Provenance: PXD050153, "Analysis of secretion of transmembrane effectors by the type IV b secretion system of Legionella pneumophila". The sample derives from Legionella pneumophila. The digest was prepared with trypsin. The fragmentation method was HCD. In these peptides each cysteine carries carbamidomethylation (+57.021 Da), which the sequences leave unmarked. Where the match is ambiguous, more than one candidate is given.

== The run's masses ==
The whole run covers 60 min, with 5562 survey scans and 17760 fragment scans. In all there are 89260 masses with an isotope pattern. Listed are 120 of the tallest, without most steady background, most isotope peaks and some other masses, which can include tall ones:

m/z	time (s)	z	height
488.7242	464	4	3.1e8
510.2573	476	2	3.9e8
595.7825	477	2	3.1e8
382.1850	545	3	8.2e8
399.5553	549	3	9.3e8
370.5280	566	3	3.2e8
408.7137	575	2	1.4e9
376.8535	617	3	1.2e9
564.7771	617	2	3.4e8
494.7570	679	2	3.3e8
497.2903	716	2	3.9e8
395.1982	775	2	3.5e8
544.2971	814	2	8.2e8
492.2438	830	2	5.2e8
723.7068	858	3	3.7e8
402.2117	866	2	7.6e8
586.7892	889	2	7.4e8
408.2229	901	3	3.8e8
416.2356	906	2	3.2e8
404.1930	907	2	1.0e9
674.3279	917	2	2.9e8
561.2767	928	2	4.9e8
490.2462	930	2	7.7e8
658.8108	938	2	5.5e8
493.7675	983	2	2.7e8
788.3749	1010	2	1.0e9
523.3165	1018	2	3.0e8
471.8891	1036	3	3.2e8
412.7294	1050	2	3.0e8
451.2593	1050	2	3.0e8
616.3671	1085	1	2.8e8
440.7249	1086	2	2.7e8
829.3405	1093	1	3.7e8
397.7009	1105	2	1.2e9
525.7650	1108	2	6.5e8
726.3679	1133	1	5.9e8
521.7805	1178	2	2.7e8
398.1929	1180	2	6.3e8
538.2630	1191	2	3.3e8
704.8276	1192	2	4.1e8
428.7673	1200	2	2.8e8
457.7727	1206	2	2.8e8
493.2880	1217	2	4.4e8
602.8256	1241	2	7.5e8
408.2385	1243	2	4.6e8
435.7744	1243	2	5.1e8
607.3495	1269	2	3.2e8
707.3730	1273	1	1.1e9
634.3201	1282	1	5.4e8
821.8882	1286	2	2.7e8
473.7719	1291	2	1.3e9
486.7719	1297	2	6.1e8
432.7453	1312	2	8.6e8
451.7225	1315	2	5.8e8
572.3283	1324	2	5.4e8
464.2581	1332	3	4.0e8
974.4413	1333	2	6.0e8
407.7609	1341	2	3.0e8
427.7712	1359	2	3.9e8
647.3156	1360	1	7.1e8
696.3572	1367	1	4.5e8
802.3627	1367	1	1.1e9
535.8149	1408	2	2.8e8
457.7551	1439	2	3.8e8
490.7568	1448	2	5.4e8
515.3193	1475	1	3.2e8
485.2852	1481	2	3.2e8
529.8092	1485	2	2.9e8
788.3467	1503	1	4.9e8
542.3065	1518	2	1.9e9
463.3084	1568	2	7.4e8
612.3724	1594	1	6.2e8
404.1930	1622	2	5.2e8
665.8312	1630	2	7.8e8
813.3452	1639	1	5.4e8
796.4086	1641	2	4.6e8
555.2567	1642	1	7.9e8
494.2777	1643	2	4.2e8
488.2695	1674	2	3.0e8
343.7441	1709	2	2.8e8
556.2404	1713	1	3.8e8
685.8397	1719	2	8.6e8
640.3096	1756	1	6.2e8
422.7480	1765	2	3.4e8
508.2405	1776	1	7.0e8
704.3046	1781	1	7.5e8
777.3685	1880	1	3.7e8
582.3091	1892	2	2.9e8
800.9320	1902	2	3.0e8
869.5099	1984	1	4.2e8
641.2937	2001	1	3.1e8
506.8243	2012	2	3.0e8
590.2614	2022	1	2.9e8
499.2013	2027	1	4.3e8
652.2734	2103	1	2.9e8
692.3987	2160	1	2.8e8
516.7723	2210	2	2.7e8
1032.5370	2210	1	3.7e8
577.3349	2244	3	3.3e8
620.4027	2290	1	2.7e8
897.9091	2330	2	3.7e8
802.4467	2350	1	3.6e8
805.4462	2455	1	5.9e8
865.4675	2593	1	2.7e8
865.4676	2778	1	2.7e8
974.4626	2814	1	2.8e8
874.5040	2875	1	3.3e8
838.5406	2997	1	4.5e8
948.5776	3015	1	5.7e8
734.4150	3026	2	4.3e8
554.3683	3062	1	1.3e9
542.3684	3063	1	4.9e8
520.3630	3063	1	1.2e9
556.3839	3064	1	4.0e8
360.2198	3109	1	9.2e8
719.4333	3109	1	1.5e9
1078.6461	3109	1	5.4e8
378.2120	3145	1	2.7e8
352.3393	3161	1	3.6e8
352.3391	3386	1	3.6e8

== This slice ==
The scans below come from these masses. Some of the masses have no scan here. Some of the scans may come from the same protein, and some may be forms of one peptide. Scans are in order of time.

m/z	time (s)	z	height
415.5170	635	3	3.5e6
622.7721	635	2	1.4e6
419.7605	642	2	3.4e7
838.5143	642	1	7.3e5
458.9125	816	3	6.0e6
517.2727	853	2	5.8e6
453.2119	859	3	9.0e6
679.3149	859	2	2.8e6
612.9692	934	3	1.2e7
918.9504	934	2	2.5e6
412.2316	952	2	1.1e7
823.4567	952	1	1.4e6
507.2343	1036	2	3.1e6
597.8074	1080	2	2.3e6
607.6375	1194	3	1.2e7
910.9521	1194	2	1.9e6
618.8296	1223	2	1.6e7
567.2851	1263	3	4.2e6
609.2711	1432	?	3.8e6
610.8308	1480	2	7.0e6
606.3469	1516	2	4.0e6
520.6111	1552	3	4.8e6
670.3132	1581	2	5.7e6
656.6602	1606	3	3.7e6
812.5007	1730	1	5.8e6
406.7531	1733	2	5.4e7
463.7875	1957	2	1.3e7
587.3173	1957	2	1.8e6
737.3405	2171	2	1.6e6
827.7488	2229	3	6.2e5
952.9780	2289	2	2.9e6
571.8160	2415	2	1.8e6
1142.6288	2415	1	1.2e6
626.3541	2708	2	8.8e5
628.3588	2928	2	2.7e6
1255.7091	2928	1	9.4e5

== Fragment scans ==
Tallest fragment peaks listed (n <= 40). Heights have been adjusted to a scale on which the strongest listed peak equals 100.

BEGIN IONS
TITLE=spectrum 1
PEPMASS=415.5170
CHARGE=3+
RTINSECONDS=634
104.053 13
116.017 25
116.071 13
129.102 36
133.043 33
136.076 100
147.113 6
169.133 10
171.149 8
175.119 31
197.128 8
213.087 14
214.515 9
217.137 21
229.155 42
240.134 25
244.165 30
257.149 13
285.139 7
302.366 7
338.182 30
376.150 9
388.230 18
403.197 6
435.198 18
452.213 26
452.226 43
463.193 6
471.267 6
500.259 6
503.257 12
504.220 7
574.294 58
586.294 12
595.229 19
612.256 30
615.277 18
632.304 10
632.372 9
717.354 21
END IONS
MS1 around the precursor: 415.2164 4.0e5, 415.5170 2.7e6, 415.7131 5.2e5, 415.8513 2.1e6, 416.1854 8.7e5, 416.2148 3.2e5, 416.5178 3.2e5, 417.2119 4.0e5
Peptide call: EKPDYCNYR
Estimated confidence: very strong
Interpreted peaks:
133.043  C(cam) immonium
136.076  Y immonium
175.119  y1
213.087  PD internal
240.134  b2-H2O
338.182  y2
376.150  PDY internal
435.198  y3-NH3
452.213  b4-H2O
452.226  y3
595.229  y4-NH3
612.256  y4
615.277  b5-H2O

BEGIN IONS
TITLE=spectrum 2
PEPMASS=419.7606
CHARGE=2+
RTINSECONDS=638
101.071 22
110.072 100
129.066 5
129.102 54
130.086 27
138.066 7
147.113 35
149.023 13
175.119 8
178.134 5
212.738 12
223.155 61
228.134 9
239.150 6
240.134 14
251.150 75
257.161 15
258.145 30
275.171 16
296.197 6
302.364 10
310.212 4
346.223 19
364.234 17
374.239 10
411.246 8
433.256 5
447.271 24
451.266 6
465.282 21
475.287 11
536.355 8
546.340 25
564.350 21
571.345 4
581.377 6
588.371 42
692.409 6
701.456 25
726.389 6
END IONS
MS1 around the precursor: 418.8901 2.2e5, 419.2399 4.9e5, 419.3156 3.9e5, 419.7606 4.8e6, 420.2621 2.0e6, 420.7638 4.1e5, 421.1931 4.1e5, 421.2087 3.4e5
Peptide call: HLITVQK
Estimated confidence: very strong
Interpreted peaks:
101.071  Q immonium
110.072  H immonium
129.102  y1-H2O
130.086  y1-NH3
147.113  y1
223.155  a2
228.134  VQ internal
251.150  b2
257.161  y2-H2O
258.145  y2-NH3
275.171  y2
346.223  b3-H2O
364.234  b3
374.239  y3
411.246  parent-NH3++
447.271  b4-H2O
465.282  b4
475.287  y4
536.355  a5
546.340  b5-H2O
564.350  b5
571.345  y5-NH3
588.371  y5
692.409  b6
701.456  y6

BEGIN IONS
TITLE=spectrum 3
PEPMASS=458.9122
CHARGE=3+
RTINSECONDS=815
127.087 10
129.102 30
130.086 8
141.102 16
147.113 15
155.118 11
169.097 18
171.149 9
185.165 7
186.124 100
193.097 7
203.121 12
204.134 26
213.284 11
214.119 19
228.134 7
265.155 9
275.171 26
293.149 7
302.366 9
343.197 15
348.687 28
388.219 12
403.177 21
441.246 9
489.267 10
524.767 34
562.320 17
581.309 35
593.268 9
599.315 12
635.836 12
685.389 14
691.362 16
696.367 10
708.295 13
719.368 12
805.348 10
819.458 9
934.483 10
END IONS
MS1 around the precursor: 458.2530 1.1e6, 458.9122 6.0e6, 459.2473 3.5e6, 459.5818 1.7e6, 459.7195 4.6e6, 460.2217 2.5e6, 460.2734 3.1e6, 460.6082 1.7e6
Peptide call: NVINDKESSIAGK
Estimated confidence: very strong
Interpreted peaks:
129.102  y1-H2O
130.086  y1-NH3
147.113  y1
186.124  a2
204.134  y2
214.119  b2
228.134  IN internal
275.171  y3
441.246  b4
524.767  y10++
562.320  y6
581.309  y11++
691.362  y7
819.458  y8
934.483  y9

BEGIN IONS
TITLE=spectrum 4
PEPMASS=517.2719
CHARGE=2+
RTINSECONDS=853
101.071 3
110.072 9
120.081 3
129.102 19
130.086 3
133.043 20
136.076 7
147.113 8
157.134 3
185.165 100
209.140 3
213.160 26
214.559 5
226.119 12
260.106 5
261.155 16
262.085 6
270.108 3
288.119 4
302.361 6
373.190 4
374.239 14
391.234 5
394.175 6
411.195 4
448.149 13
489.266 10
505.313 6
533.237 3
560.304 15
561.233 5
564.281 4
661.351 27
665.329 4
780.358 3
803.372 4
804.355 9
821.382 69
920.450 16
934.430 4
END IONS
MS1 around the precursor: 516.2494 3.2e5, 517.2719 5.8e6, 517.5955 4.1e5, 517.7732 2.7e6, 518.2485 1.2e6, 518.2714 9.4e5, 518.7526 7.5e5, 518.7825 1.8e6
Peptide call: IVCTADLNK
Estimated confidence: very strong
Interpreted peaks:
129.102  y1-H2O
130.086  y1-NH3
133.043  C(cam) immonium
147.113  y1
185.165  a2
213.160  b2
260.106  VC internal
261.155  y2
262.085  CT internal
270.108  TAD-H2O internal
288.119  TAD internal
373.190  b3
374.239  y3
411.195  y7++
448.149  CTAD internal
489.266  y4
560.304  y5
661.351  y6
803.372  y7-H2O
804.355  y7-NH3
821.382  y7
920.450  y8

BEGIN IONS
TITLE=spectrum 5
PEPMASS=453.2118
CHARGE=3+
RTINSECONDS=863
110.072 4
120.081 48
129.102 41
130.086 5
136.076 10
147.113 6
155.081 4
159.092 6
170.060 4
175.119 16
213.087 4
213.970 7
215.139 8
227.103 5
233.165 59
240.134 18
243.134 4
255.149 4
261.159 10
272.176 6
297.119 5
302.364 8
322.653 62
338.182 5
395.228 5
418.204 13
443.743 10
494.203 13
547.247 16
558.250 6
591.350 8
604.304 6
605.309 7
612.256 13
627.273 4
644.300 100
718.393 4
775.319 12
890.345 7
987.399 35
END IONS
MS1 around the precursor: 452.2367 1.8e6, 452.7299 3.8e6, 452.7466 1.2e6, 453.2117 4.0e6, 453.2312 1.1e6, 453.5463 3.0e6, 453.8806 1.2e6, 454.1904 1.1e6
Relative to scan 1, this peptide measures about 113.08 Da heavier. Recurring here: that scan's y1, y2 and y4.
Peptide call: LEKPDYCNYR
Estimated confidence: very strong
Interpreted peaks:
136.076  Y immonium
175.119  y1
215.139  a2
243.134  b2
338.182  y2
494.203  y7++
558.250  y8++
612.256  y4
775.319  y5
890.345  y6
987.399  y7

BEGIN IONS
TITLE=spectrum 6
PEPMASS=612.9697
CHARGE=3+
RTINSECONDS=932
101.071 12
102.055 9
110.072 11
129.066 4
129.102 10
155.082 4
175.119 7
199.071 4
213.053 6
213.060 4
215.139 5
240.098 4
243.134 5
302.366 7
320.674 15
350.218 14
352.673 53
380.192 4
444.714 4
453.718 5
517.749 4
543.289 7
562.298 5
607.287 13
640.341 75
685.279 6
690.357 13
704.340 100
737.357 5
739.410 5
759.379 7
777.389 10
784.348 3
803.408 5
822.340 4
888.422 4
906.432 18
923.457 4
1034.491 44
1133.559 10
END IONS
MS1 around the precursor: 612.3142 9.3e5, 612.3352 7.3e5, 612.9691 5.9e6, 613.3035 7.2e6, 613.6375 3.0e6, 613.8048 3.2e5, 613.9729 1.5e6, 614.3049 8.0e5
Peptide call: LVHPDQSEQVPGM[+15.9949]VER
Estimated confidence: very strong
Interpreted peaks:
101.071  Q immonium
102.055  E immonium
110.072  H immonium
155.082  PG internal
175.119  y1
320.674  y6-CH4SO++
350.218  b3
352.673  y6++
380.192  b7-H2O++
444.714  b8-H2O++
453.718  b8++
517.749  b9++
543.289  y5-CH4SO
562.298  b5
607.287  y5
640.341  y6-CH4SO
685.279  PDQSEQ internal
690.357  b6
704.340  y6
739.410  y7-CH4SO
759.379  b7-H2O
777.389  b7
803.408  y7
888.422  b8-H2O
906.432  b8
1034.491  b9
1133.559  b10

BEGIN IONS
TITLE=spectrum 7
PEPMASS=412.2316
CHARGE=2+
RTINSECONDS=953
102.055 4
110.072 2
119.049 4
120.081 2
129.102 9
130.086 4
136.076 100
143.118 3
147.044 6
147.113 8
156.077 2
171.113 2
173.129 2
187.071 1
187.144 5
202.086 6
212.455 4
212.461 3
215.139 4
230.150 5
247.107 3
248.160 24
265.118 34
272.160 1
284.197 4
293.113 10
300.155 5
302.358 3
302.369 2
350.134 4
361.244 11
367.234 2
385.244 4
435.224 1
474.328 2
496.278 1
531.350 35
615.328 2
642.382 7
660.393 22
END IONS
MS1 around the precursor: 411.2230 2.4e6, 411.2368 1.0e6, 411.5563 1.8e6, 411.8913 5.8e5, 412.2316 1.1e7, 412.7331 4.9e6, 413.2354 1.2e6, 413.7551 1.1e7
Peptide call: YEGIITK
Estimated confidence: very strong
Interpreted peaks:
102.055  E immonium
129.102  y1-H2O
130.086  y1-NH3
136.076  Y immonium
143.118  GI-CO internal
147.113  y1
171.113  GI internal
187.071  EG internal
187.144  IT-CO internal
215.139  IT internal
230.150  y2-H2O
248.160  y2
265.118  a2
284.197  GII internal
293.113  b2
300.155  EGI internal
350.134  b3
361.244  y3
385.244  GIIT internal
474.328  y4
531.350  y5
642.382  y6-H2O
660.393  y6

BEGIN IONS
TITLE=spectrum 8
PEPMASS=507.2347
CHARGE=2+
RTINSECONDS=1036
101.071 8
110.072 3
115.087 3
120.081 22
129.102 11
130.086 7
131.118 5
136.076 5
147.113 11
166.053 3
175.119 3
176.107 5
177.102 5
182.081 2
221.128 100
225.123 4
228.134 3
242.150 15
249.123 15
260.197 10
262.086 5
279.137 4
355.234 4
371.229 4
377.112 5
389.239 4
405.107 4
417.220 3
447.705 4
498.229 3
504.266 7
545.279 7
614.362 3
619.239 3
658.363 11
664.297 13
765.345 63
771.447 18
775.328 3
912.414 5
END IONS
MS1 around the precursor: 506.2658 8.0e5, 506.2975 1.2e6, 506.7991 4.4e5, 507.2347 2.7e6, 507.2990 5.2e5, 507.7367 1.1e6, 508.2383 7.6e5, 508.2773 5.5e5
Peptide call: TFTCDELK
Estimated confidence: very strong
Interpreted peaks:
120.081  F immonium
129.102  y1-H2O
130.086  y1-NH3
147.113  y1
221.128  a2
249.123  b2
260.197  y2
262.086  TC internal
371.229  y3-H2O
377.112  TCD internal
389.239  y3
405.107  CDE internal
447.705  y7-H2O++
498.229  parent-H2O++
504.266  y4
664.297  y5
765.345  y6
912.414  y7

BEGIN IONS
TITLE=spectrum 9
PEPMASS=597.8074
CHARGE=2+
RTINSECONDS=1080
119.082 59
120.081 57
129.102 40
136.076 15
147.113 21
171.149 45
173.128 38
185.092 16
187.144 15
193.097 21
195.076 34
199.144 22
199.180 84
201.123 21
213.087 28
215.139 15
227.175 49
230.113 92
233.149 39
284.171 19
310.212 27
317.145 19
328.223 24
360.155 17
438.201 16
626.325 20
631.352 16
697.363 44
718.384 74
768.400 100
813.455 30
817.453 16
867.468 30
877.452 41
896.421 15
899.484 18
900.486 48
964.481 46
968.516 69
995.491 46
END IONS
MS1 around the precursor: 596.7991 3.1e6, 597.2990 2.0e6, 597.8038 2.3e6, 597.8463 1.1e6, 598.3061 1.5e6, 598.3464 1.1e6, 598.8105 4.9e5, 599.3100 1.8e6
Peptide call: ETFVSTVQQR
Estimated confidence: strong
Interpreted peaks:
120.081  F immonium
213.087  b2-H2O
360.155  b3-H2O
631.352  y5
718.384  y6
817.453  y7

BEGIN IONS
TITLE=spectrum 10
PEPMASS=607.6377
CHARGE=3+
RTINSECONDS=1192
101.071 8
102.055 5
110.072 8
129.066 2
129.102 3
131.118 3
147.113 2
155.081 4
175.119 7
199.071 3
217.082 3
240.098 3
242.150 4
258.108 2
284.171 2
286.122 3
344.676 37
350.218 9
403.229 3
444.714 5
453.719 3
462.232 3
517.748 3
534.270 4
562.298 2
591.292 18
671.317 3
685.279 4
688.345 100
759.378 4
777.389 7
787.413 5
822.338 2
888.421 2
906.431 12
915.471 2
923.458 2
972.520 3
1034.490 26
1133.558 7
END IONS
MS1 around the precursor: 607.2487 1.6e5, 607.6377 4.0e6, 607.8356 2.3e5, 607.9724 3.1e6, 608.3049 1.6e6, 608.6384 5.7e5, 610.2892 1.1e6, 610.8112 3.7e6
Relative to scan 6, the neutral mass is about 16.00 Da lighter. Shared peaks include scan 6's b5, b7, b8, b8++, b9, b9++, b10 and y1. Moved by the same mass, divided by the ion's charge: scan 6's y5 to 591.292, y6 to 688.345, y6++ to 344.676, y7 to 787.413.
Peptide call: LVHPDQSEQVPGMVER
Estimated confidence: very strong
Interpreted peaks:
101.071  Q immonium
102.055  E immonium
110.072  H immonium
155.081  PG internal
175.119  y1
199.071  SE-H2O internal
217.082  SE internal
240.098  EQ-H2O internal
258.108  EQ internal
286.122  PGM internal
344.676  y6++
350.218  b3
403.229  y3
444.714  b8-H2O++
453.719  b8++
517.748  b9++
534.270  y4
562.298  b5
591.292  y5
671.317  y6-NH3
685.279  PDQSEQ internal
688.345  y6
759.378  b14++
777.389  b7
787.413  y7
888.421  b8-H2O
906.431  b8
915.471  y8
1034.490  b9
1133.558  b10

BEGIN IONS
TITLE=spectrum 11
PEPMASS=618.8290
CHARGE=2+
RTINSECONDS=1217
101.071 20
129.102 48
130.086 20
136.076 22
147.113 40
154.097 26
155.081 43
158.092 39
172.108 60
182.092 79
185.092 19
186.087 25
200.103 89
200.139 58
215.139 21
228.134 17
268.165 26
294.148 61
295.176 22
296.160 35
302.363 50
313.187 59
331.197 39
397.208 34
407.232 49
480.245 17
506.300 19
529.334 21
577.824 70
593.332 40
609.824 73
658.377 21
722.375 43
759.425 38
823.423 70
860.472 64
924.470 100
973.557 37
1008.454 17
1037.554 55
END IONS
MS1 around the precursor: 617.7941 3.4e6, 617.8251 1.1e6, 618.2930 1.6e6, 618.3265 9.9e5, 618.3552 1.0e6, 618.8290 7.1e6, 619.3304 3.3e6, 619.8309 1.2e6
Peptide call: QAITTESVLM[+15.9949]K
Estimated confidence: very strong
Interpreted peaks:
101.071  a1
129.102  y1-H2O
130.086  y1-NH3
147.113  y1
172.108  a2
182.092  b2-H2O
200.103  b2
215.139  IT internal
294.148  y2
295.176  b3-H2O
296.160  b3-NH3
313.187  b3
397.208  b4-NH3
407.232  y3
506.300  y4
529.334  y5-CH4SO
593.332  y5
609.824  parent-H2O++
658.377  y6-CH4SO
722.375  y6
759.425  y7-CH4SO
823.423  y7
860.472  y8-CH4SO
924.470  y8
973.557  y9-CH4SO
1037.554  y9

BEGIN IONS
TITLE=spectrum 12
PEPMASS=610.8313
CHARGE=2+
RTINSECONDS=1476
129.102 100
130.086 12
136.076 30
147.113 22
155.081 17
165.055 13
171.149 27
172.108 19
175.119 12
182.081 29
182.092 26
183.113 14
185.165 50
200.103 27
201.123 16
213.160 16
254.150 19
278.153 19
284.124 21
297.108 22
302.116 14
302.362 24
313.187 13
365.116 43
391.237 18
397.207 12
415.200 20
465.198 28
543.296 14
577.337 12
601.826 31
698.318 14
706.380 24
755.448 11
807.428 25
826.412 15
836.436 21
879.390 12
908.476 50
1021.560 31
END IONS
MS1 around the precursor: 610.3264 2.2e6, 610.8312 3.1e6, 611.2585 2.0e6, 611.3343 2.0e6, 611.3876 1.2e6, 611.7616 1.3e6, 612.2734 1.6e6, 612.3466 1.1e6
Compared with scan 11, the neutral mass is about 16.00 Da lighter. The peaks in common include that scan's b2, b3 and y1. Moved by the same mass: scan 11's y2 to 278.153, y3 to 391.237, y5 to 577.337, y6 to 706.380, y7 to 807.428.
Peptide call: QAITTESVLMK
Estimated confidence: very strong
Interpreted peaks:
129.102  y1-H2O
130.086  y1-NH3
147.113  y1
172.108  a2
182.092  b2-H2O
200.103  b2
278.153  y2
313.187  b3
391.237  y3
397.207  b4-NH3
577.337  y5
601.826  parent-H2O++
706.380  y6
807.428  y7
908.476  y8
1021.560  y9

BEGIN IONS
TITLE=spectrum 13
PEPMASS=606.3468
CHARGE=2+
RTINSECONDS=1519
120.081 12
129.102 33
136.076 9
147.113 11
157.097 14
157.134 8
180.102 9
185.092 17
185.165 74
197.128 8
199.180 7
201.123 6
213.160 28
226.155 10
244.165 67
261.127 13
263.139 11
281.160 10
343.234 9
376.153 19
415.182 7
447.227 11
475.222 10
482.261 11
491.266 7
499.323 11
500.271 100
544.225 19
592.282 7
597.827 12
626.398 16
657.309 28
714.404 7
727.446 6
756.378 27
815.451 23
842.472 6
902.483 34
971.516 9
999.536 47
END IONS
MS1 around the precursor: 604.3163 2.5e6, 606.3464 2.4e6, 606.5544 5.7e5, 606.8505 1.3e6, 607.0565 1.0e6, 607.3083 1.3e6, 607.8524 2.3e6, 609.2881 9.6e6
Peptide call: VLPSTEEIVPK
Estimated confidence: very strong
Interpreted peaks:
129.102  y1-H2O
147.113  y1
157.097  PS-CO internal
185.092  PS internal
185.165  a2
197.128  VP internal
213.160  b2
226.155  y2-H2O
244.165  y2
343.234  y3
415.182  PSTE internal
491.266  y9-H2O++
500.271  y9++
544.225  PSTEE internal
657.309  PSTEEI internal
714.404  y6
756.378  b7
815.451  y7
902.483  y8
999.536  y9

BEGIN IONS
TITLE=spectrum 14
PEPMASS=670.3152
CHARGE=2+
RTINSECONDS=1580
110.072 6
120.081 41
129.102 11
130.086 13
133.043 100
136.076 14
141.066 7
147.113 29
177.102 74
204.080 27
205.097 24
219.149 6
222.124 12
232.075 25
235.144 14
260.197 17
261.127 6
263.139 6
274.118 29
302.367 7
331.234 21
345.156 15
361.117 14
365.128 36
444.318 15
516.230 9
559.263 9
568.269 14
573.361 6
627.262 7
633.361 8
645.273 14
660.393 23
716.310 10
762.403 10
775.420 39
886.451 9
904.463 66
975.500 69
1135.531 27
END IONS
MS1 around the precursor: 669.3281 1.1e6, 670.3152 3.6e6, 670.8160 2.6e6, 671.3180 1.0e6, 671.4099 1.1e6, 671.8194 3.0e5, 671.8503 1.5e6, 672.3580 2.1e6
Peptide call: GFCAEDSELAIK
Estimated confidence: very strong
Interpreted peaks:
120.081  F immonium
129.102  y1-H2O
130.086  y1-NH3
133.043  C(cam) immonium
147.113  y1
177.102  a2
204.080  CA-CO internal
205.097  b2
232.075  CA internal
260.197  y2
331.234  y3
361.117  CAE internal
365.128  b3
444.318  y4
559.263  y10-H2O++
568.269  y10++
573.361  y5
660.393  y6
775.420  y7
886.451  y8-H2O
904.463  y8
975.500  y9
1135.531  y10

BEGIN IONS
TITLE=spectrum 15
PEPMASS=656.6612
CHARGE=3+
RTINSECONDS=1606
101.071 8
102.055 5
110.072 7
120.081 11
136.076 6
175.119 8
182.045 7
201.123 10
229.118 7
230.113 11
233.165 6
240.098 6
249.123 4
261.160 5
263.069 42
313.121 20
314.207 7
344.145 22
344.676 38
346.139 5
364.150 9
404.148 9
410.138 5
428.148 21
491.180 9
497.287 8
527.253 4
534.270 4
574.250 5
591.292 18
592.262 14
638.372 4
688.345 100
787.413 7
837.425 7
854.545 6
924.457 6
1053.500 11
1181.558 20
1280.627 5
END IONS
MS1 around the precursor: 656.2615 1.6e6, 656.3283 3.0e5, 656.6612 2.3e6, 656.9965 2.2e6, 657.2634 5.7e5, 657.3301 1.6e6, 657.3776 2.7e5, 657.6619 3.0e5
Compared with scan 10, the neutral mass is about 147.07 Da heavier. Recurring here: scan 10's y1, y4, y5, y6, y6++ and y7. Shifted by that mass, divided by the ion's charge: that scan's b3 to 497.287 (b4 here), b7 to 924.457 (b8 here), b8 to 1053.500 (b9 here), b8++ to 527.253 (b9++ here), b9 to 1181.558 (b10 here).
Peptide call: FLVHPDQSEQVPGMVER
Estimated confidence: very strong
Interpreted peaks:
101.071  Q immonium
102.055  E immonium
110.072  H immonium
120.081  F immonium
175.119  y1
201.123  VE-CO internal
229.118  VE internal
233.165  a2
261.160  b2
344.676  y6++
497.287  b4
527.253  b9++
534.270  y4
591.292  y5
688.345  y6
787.413  y7
837.425  b7
924.457  b8
1053.500  b9
1181.558  b10
1280.627  b11

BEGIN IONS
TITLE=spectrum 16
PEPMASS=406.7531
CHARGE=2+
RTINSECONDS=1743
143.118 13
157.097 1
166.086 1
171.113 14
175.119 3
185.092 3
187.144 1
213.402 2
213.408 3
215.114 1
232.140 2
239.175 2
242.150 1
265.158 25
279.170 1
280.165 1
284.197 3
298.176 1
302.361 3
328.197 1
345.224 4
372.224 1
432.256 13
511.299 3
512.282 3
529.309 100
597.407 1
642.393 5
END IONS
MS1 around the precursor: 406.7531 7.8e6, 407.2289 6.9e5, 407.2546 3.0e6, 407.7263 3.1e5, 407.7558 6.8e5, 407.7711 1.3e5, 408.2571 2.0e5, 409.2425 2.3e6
Peptide call: GLIPSIGR
Estimated confidence: very strong
Interpreted peaks:
143.118  a2
157.097  PS-CO internal
171.113  b2
175.119  y1
185.092  PS internal
215.114  y2-NH3
232.140  y2
265.158  y5++
280.165  IPS-H2O internal
284.197  b3
298.176  IPS internal
328.197  y3-NH3
345.224  y3
432.256  y4
511.299  y5-H2O
512.282  y5-NH3
529.309  y5
642.393  y6

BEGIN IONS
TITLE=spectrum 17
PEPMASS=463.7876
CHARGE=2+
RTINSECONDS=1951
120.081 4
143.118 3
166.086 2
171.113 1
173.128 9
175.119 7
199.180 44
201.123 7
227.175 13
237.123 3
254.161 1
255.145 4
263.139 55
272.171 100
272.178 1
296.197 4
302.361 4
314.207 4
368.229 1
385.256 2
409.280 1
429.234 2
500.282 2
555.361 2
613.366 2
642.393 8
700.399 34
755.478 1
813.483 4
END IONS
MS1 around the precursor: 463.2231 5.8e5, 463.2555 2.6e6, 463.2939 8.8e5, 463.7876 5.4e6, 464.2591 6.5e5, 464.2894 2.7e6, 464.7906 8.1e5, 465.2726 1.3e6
Peptide call: IISLLDPR
Estimated confidence: very strong
Interpreted peaks:
173.128  IS-CO internal
175.119  y1
199.180  a2
201.123  IS internal
227.175  b2
254.161  y2-H2O
255.145  y2-NH3
272.171  y2
296.197  b3-H2O
314.207  b3
409.280  b4-H2O
429.234  SLLD internal
500.282  y4
613.366  y5
700.399  y6
813.483  y7

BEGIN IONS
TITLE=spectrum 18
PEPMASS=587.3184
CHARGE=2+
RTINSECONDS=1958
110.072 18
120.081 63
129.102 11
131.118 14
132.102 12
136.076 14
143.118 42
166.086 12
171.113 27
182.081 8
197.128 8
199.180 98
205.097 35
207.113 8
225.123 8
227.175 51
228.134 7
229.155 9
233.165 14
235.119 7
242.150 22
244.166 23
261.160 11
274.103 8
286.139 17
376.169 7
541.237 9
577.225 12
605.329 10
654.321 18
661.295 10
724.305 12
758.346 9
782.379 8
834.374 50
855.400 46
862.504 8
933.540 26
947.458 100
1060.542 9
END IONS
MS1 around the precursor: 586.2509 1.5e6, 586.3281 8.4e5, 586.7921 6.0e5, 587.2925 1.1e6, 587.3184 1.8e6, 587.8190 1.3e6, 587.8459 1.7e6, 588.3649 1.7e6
Peptide call: LLLGDRPDQF
Estimated confidence: weak
Interpreted peaks:
120.081  F immonium
143.118  LG-CO internal
166.086  y1
171.113  LG internal
199.180  a2
227.175  b2
286.139  LGD internal
834.374  y7
947.458  y8
1060.542  y9

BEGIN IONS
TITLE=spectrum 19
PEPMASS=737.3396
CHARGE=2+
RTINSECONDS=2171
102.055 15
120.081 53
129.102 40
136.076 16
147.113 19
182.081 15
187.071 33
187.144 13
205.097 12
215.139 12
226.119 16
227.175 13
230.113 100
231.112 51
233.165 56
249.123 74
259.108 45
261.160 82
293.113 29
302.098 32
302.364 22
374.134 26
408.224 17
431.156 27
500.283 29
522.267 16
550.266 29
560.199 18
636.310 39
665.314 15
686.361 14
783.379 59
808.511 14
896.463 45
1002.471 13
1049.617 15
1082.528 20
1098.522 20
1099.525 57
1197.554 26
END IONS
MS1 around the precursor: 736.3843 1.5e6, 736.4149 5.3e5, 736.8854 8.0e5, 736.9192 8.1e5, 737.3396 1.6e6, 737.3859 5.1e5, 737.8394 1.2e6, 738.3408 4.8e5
Peptide call: EFDGELFNNFNK
Estimated confidence: very strong
Interpreted peaks:
102.055  a1
120.081  F immonium
129.102  y1-H2O
147.113  y1
187.071  GE internal
233.165  LF-CO internal
249.123  a2
259.108  b2-H2O
261.160  LF internal
302.098  DGE internal
374.134  b3-H2O
408.224  y3
431.156  b4-H2O
522.267  y4
560.199  b5-H2O
636.310  y5
783.379  y6
896.463  y7
1082.528  y9
1197.554  y10

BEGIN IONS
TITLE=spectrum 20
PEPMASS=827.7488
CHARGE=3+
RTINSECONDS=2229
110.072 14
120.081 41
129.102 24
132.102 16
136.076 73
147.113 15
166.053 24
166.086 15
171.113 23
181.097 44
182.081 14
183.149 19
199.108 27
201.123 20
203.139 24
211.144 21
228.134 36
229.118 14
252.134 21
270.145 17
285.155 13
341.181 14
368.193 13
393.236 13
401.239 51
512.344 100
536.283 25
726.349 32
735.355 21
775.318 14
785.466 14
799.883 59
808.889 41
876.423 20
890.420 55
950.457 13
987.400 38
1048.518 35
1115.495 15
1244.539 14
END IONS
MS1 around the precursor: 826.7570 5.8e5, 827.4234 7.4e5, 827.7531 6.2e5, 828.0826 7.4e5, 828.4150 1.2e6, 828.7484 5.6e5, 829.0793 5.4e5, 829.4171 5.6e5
Peptide call: LNGTPVMQVALLEKPDYCNYR
Estimated confidence: strong
Interpreted peaks:
136.076  Y immonium
228.134  b2
285.155  b3
341.181  KPD internal
368.193  b4-H2O
775.318  y5
876.423  y14-NH3++
950.457  y15++
987.400  y7
1048.518  y17++
1115.495  y8
1244.539  y9

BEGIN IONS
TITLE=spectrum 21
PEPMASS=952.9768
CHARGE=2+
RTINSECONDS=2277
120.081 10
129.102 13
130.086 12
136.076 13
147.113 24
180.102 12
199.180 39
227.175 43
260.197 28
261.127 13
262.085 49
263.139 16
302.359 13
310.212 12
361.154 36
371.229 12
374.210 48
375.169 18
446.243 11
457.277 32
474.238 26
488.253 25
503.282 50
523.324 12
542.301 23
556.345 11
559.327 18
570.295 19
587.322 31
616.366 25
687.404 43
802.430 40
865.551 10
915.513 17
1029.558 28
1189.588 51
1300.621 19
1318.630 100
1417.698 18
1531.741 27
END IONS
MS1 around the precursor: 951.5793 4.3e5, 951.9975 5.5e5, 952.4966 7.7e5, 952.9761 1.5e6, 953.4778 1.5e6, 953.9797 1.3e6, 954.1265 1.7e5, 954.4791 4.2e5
Peptide call: ILM[+15.9949]NVECNLDALNEIK
Estimated confidence: very strong
Interpreted peaks:
129.102  y1-H2O
130.086  y1-NH3
147.113  y1
199.180  a2
227.175  b2
260.197  y2
261.127  LM[+15.9949] internal
262.085  M[+15.9949]N internal
310.212  b3-CH4SO
361.154  M[+15.9949]NV internal
371.229  y3-H2O
374.210  b3
375.169  LM[+15.9949]N internal
474.238  LM[+15.9949]NV internal
488.253  b4
503.282  y4
523.324  b5-CH4SO
559.327  a5
570.295  b5-NH3
587.322  b5
616.366  y5
687.404  y6
802.430  y7
915.513  y8
1029.558  y9
1189.588  y10
1300.621  y11-H2O
1318.630  y11
1417.698  y12
1531.741  y13

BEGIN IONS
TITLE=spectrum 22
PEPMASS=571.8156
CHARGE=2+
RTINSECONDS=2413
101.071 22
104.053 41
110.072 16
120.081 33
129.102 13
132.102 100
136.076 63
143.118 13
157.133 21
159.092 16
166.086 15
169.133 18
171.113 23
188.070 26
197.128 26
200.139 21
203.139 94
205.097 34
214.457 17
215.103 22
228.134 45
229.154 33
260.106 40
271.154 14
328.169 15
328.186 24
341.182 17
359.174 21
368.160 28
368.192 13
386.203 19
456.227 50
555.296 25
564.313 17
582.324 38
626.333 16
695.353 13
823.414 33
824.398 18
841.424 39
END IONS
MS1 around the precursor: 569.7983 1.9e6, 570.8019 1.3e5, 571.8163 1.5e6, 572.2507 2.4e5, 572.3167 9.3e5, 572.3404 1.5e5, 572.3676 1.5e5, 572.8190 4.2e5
Peptide call: LNGTPVMQVAL
Estimated confidence: very strong
Interpreted peaks:
101.071  Q immonium
104.053  M immonium
132.102  y1
143.118  VA-CO internal
169.133  PV-CO internal
171.113  VA internal
197.128  PV internal
200.139  a2
203.139  y2
228.134  b2
260.106  MQ internal
328.169  PVM internal
359.174  VMQ internal
368.192  b4-H2O
386.203  b4
456.227  PVMQ internal
555.296  PVMQV internal
564.313  b6-H2O
582.324  b6
626.333  PVMQVA internal
695.353  b7-H2O
823.414  b8-H2O
824.398  b8-NH3
841.424  b8

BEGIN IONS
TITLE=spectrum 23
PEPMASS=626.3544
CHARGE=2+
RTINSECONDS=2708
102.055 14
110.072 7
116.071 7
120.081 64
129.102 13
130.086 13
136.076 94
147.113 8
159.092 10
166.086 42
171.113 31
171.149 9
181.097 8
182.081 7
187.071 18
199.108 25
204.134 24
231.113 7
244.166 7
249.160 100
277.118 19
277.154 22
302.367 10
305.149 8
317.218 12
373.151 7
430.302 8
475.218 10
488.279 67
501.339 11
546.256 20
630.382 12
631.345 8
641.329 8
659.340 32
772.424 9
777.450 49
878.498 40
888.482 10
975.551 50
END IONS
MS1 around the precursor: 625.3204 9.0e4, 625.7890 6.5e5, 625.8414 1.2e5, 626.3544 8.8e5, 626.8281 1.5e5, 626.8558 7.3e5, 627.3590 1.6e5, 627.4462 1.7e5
Peptide call: YLPTFEALLGK
Estimated confidence: weak
Alternative assignments: YLPTFEALIGK (weak)
I/L variants: identical fragment masses.
Interpreted peaks for the first candidate:
102.055  E immonium
120.081  F immonium
129.102  y1-H2O
130.086  y1-NH3
136.076  Y immonium
147.113  y1
171.113  LG internal
181.097  PT-H2O internal
199.108  PT internal
204.134  y2
249.160  a2
277.118  FE internal
277.154  b2
317.218  y3
430.302  y4
475.218  PTFE internal
488.279  y9++
501.339  y5
546.256  PTFEA internal
630.382  y6
659.340  PTFEAL internal
777.450  y7
878.498  y8
975.551  y9

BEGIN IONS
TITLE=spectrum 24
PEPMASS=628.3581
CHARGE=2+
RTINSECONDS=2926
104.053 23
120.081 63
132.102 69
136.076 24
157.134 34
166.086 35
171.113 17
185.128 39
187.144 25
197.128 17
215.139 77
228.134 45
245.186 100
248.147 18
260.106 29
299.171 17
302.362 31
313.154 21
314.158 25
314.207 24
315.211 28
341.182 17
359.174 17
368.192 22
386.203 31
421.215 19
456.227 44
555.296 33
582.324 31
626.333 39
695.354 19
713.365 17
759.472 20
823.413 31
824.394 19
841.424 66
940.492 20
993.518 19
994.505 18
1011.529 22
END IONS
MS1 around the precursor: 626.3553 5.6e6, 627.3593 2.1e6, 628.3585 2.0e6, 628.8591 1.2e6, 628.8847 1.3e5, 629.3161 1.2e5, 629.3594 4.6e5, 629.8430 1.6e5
Compared with scan 22, this peptide measures about 113.09 Da heavier. The peaks in common include scan 22's b2, b4, b6, b8 and y1.
Peptide call: LNGTPVMQVALL
Estimated confidence: very strong
Interpreted peaks:
104.053  M immonium
132.102  y1
157.134  AL-CO internal
171.113  VA internal
185.128  AL internal
197.128  PV internal
228.134  b2
245.186  y2
260.106  MQ internal
299.171  QVA internal
359.174  VMQ internal
368.192  b4-H2O
386.203  b4
456.227  PVMQ internal
555.296  PVMQV internal
582.324  b6
626.333  PVMQVA internal
695.354  b7-H2O
713.365  b7
823.413  b8-H2O
824.394  b8-NH3
841.424  b8
940.492  b9
993.518  b10-H2O
994.505  b10-NH3
1011.529  b10

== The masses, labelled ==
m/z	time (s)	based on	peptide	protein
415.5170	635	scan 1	EKPDYCNYR	lssZ
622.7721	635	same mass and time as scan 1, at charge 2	EKPDYCNYR	lssZ
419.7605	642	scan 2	HLITVQK	rpsF
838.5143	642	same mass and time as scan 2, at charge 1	HLITVQK	rpsF
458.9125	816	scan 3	NVINDKESSIAGK	Uncharacterized protein (A0AAN5PJ70)
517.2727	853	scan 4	IVCTADLNK	mdh
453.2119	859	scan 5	LEKPDYCNYR	lssZ
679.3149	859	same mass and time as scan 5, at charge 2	LEKPDYCNYR	lssZ
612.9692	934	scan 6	LVHPDQSEQVPGM[+15.9949]VER	rpsF
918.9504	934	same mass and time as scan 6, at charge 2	LVHPDQSEQVPGM[+15.9949]VER	rpsF
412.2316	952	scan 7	YEGIITK	rpsF
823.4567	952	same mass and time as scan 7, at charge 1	YEGIITK	rpsF
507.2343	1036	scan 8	TFTCDELK	Uncharacterized protein (A0AAN5PJ70)
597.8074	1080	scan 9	ETFVSTVQQR	mdh
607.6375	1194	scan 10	LVHPDQSEQVPGMVER	rpsF
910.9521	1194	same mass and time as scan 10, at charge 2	LVHPDQSEQVPGMVER	rpsF
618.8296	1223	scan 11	QAITTESVLM[+15.9949]K	rpsF
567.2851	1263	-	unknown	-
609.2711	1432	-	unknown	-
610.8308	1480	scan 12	QAITTESVLMK	rpsF
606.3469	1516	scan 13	VLPSTEEIVPK	Uncharacterized protein (A0AAN5PJ70)
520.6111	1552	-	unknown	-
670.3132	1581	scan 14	GFCAEDSELAIK	Uncharacterized protein (A0AAN5PJ70)
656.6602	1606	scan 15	FLVHPDQSEQVPGMVER	rpsF
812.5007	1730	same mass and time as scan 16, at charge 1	GLIPSIGR	lssZ
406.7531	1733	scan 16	GLIPSIGR	lssZ
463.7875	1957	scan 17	IISLLDPR	Uncharacterized protein (A0AAN5PJ70)
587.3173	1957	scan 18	LLLGDRPDQF (uncertain)	Uncharacterized protein (A0AAN5PJ70), if the peptide is right
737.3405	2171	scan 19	EFDGELFNNFNK	Uncharacterized protein (A0AAN5PJ70)
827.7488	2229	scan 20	LNGTPVMQVALLEKPDYCNYR	lssZ
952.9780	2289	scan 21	ILM[+15.9949]NVECNLDALNEIK	rpsF
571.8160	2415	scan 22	LNGTPVMQVAL	lssZ
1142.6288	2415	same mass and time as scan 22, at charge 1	LNGTPVMQVAL	lssZ
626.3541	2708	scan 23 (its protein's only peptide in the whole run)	YLPTFEALLGK (I or L uncertain)	Inositol-1-monophosphatase (A0A2S6EYC7) (rests on one peptide)
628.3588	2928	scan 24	LNGTPVMQVALL	lssZ
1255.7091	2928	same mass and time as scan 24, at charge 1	LNGTPVMQVALL	lssZ

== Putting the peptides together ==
- Scans 1, 5, 16, 20, 22 and 24: 6 peptides of LssZ protein (lssZ, Q83XK9). These scans cover residues 128-148 and 169-176 of its 204 residues.
- Scans 2, 6, 7, 10, 11, 12, 15 and 21: 6 peptides of Small ribosomal subunit protein bS6 (rpsF, Q5ZV48). These scans cover residues 8-31, 60-75 and 87-104 of its 112 residues.
- Scans 3, 8, 13, 14, 17 and 19: 6 peptides of Uncharacterized protein (JBJ86_13620, A0AAN5PJ70). These scans cover residues 2-9, 89-96, 108-119, 206-218, 237-248 and 355-365 of its 419 residues. Scan 18 may belong here too.
- Scans 4 and 9: 2 peptides of Malate dehydrogenase (mdh, Q5ZT13). These scans cover residues 69-77 and 218-227 of its 330 residues.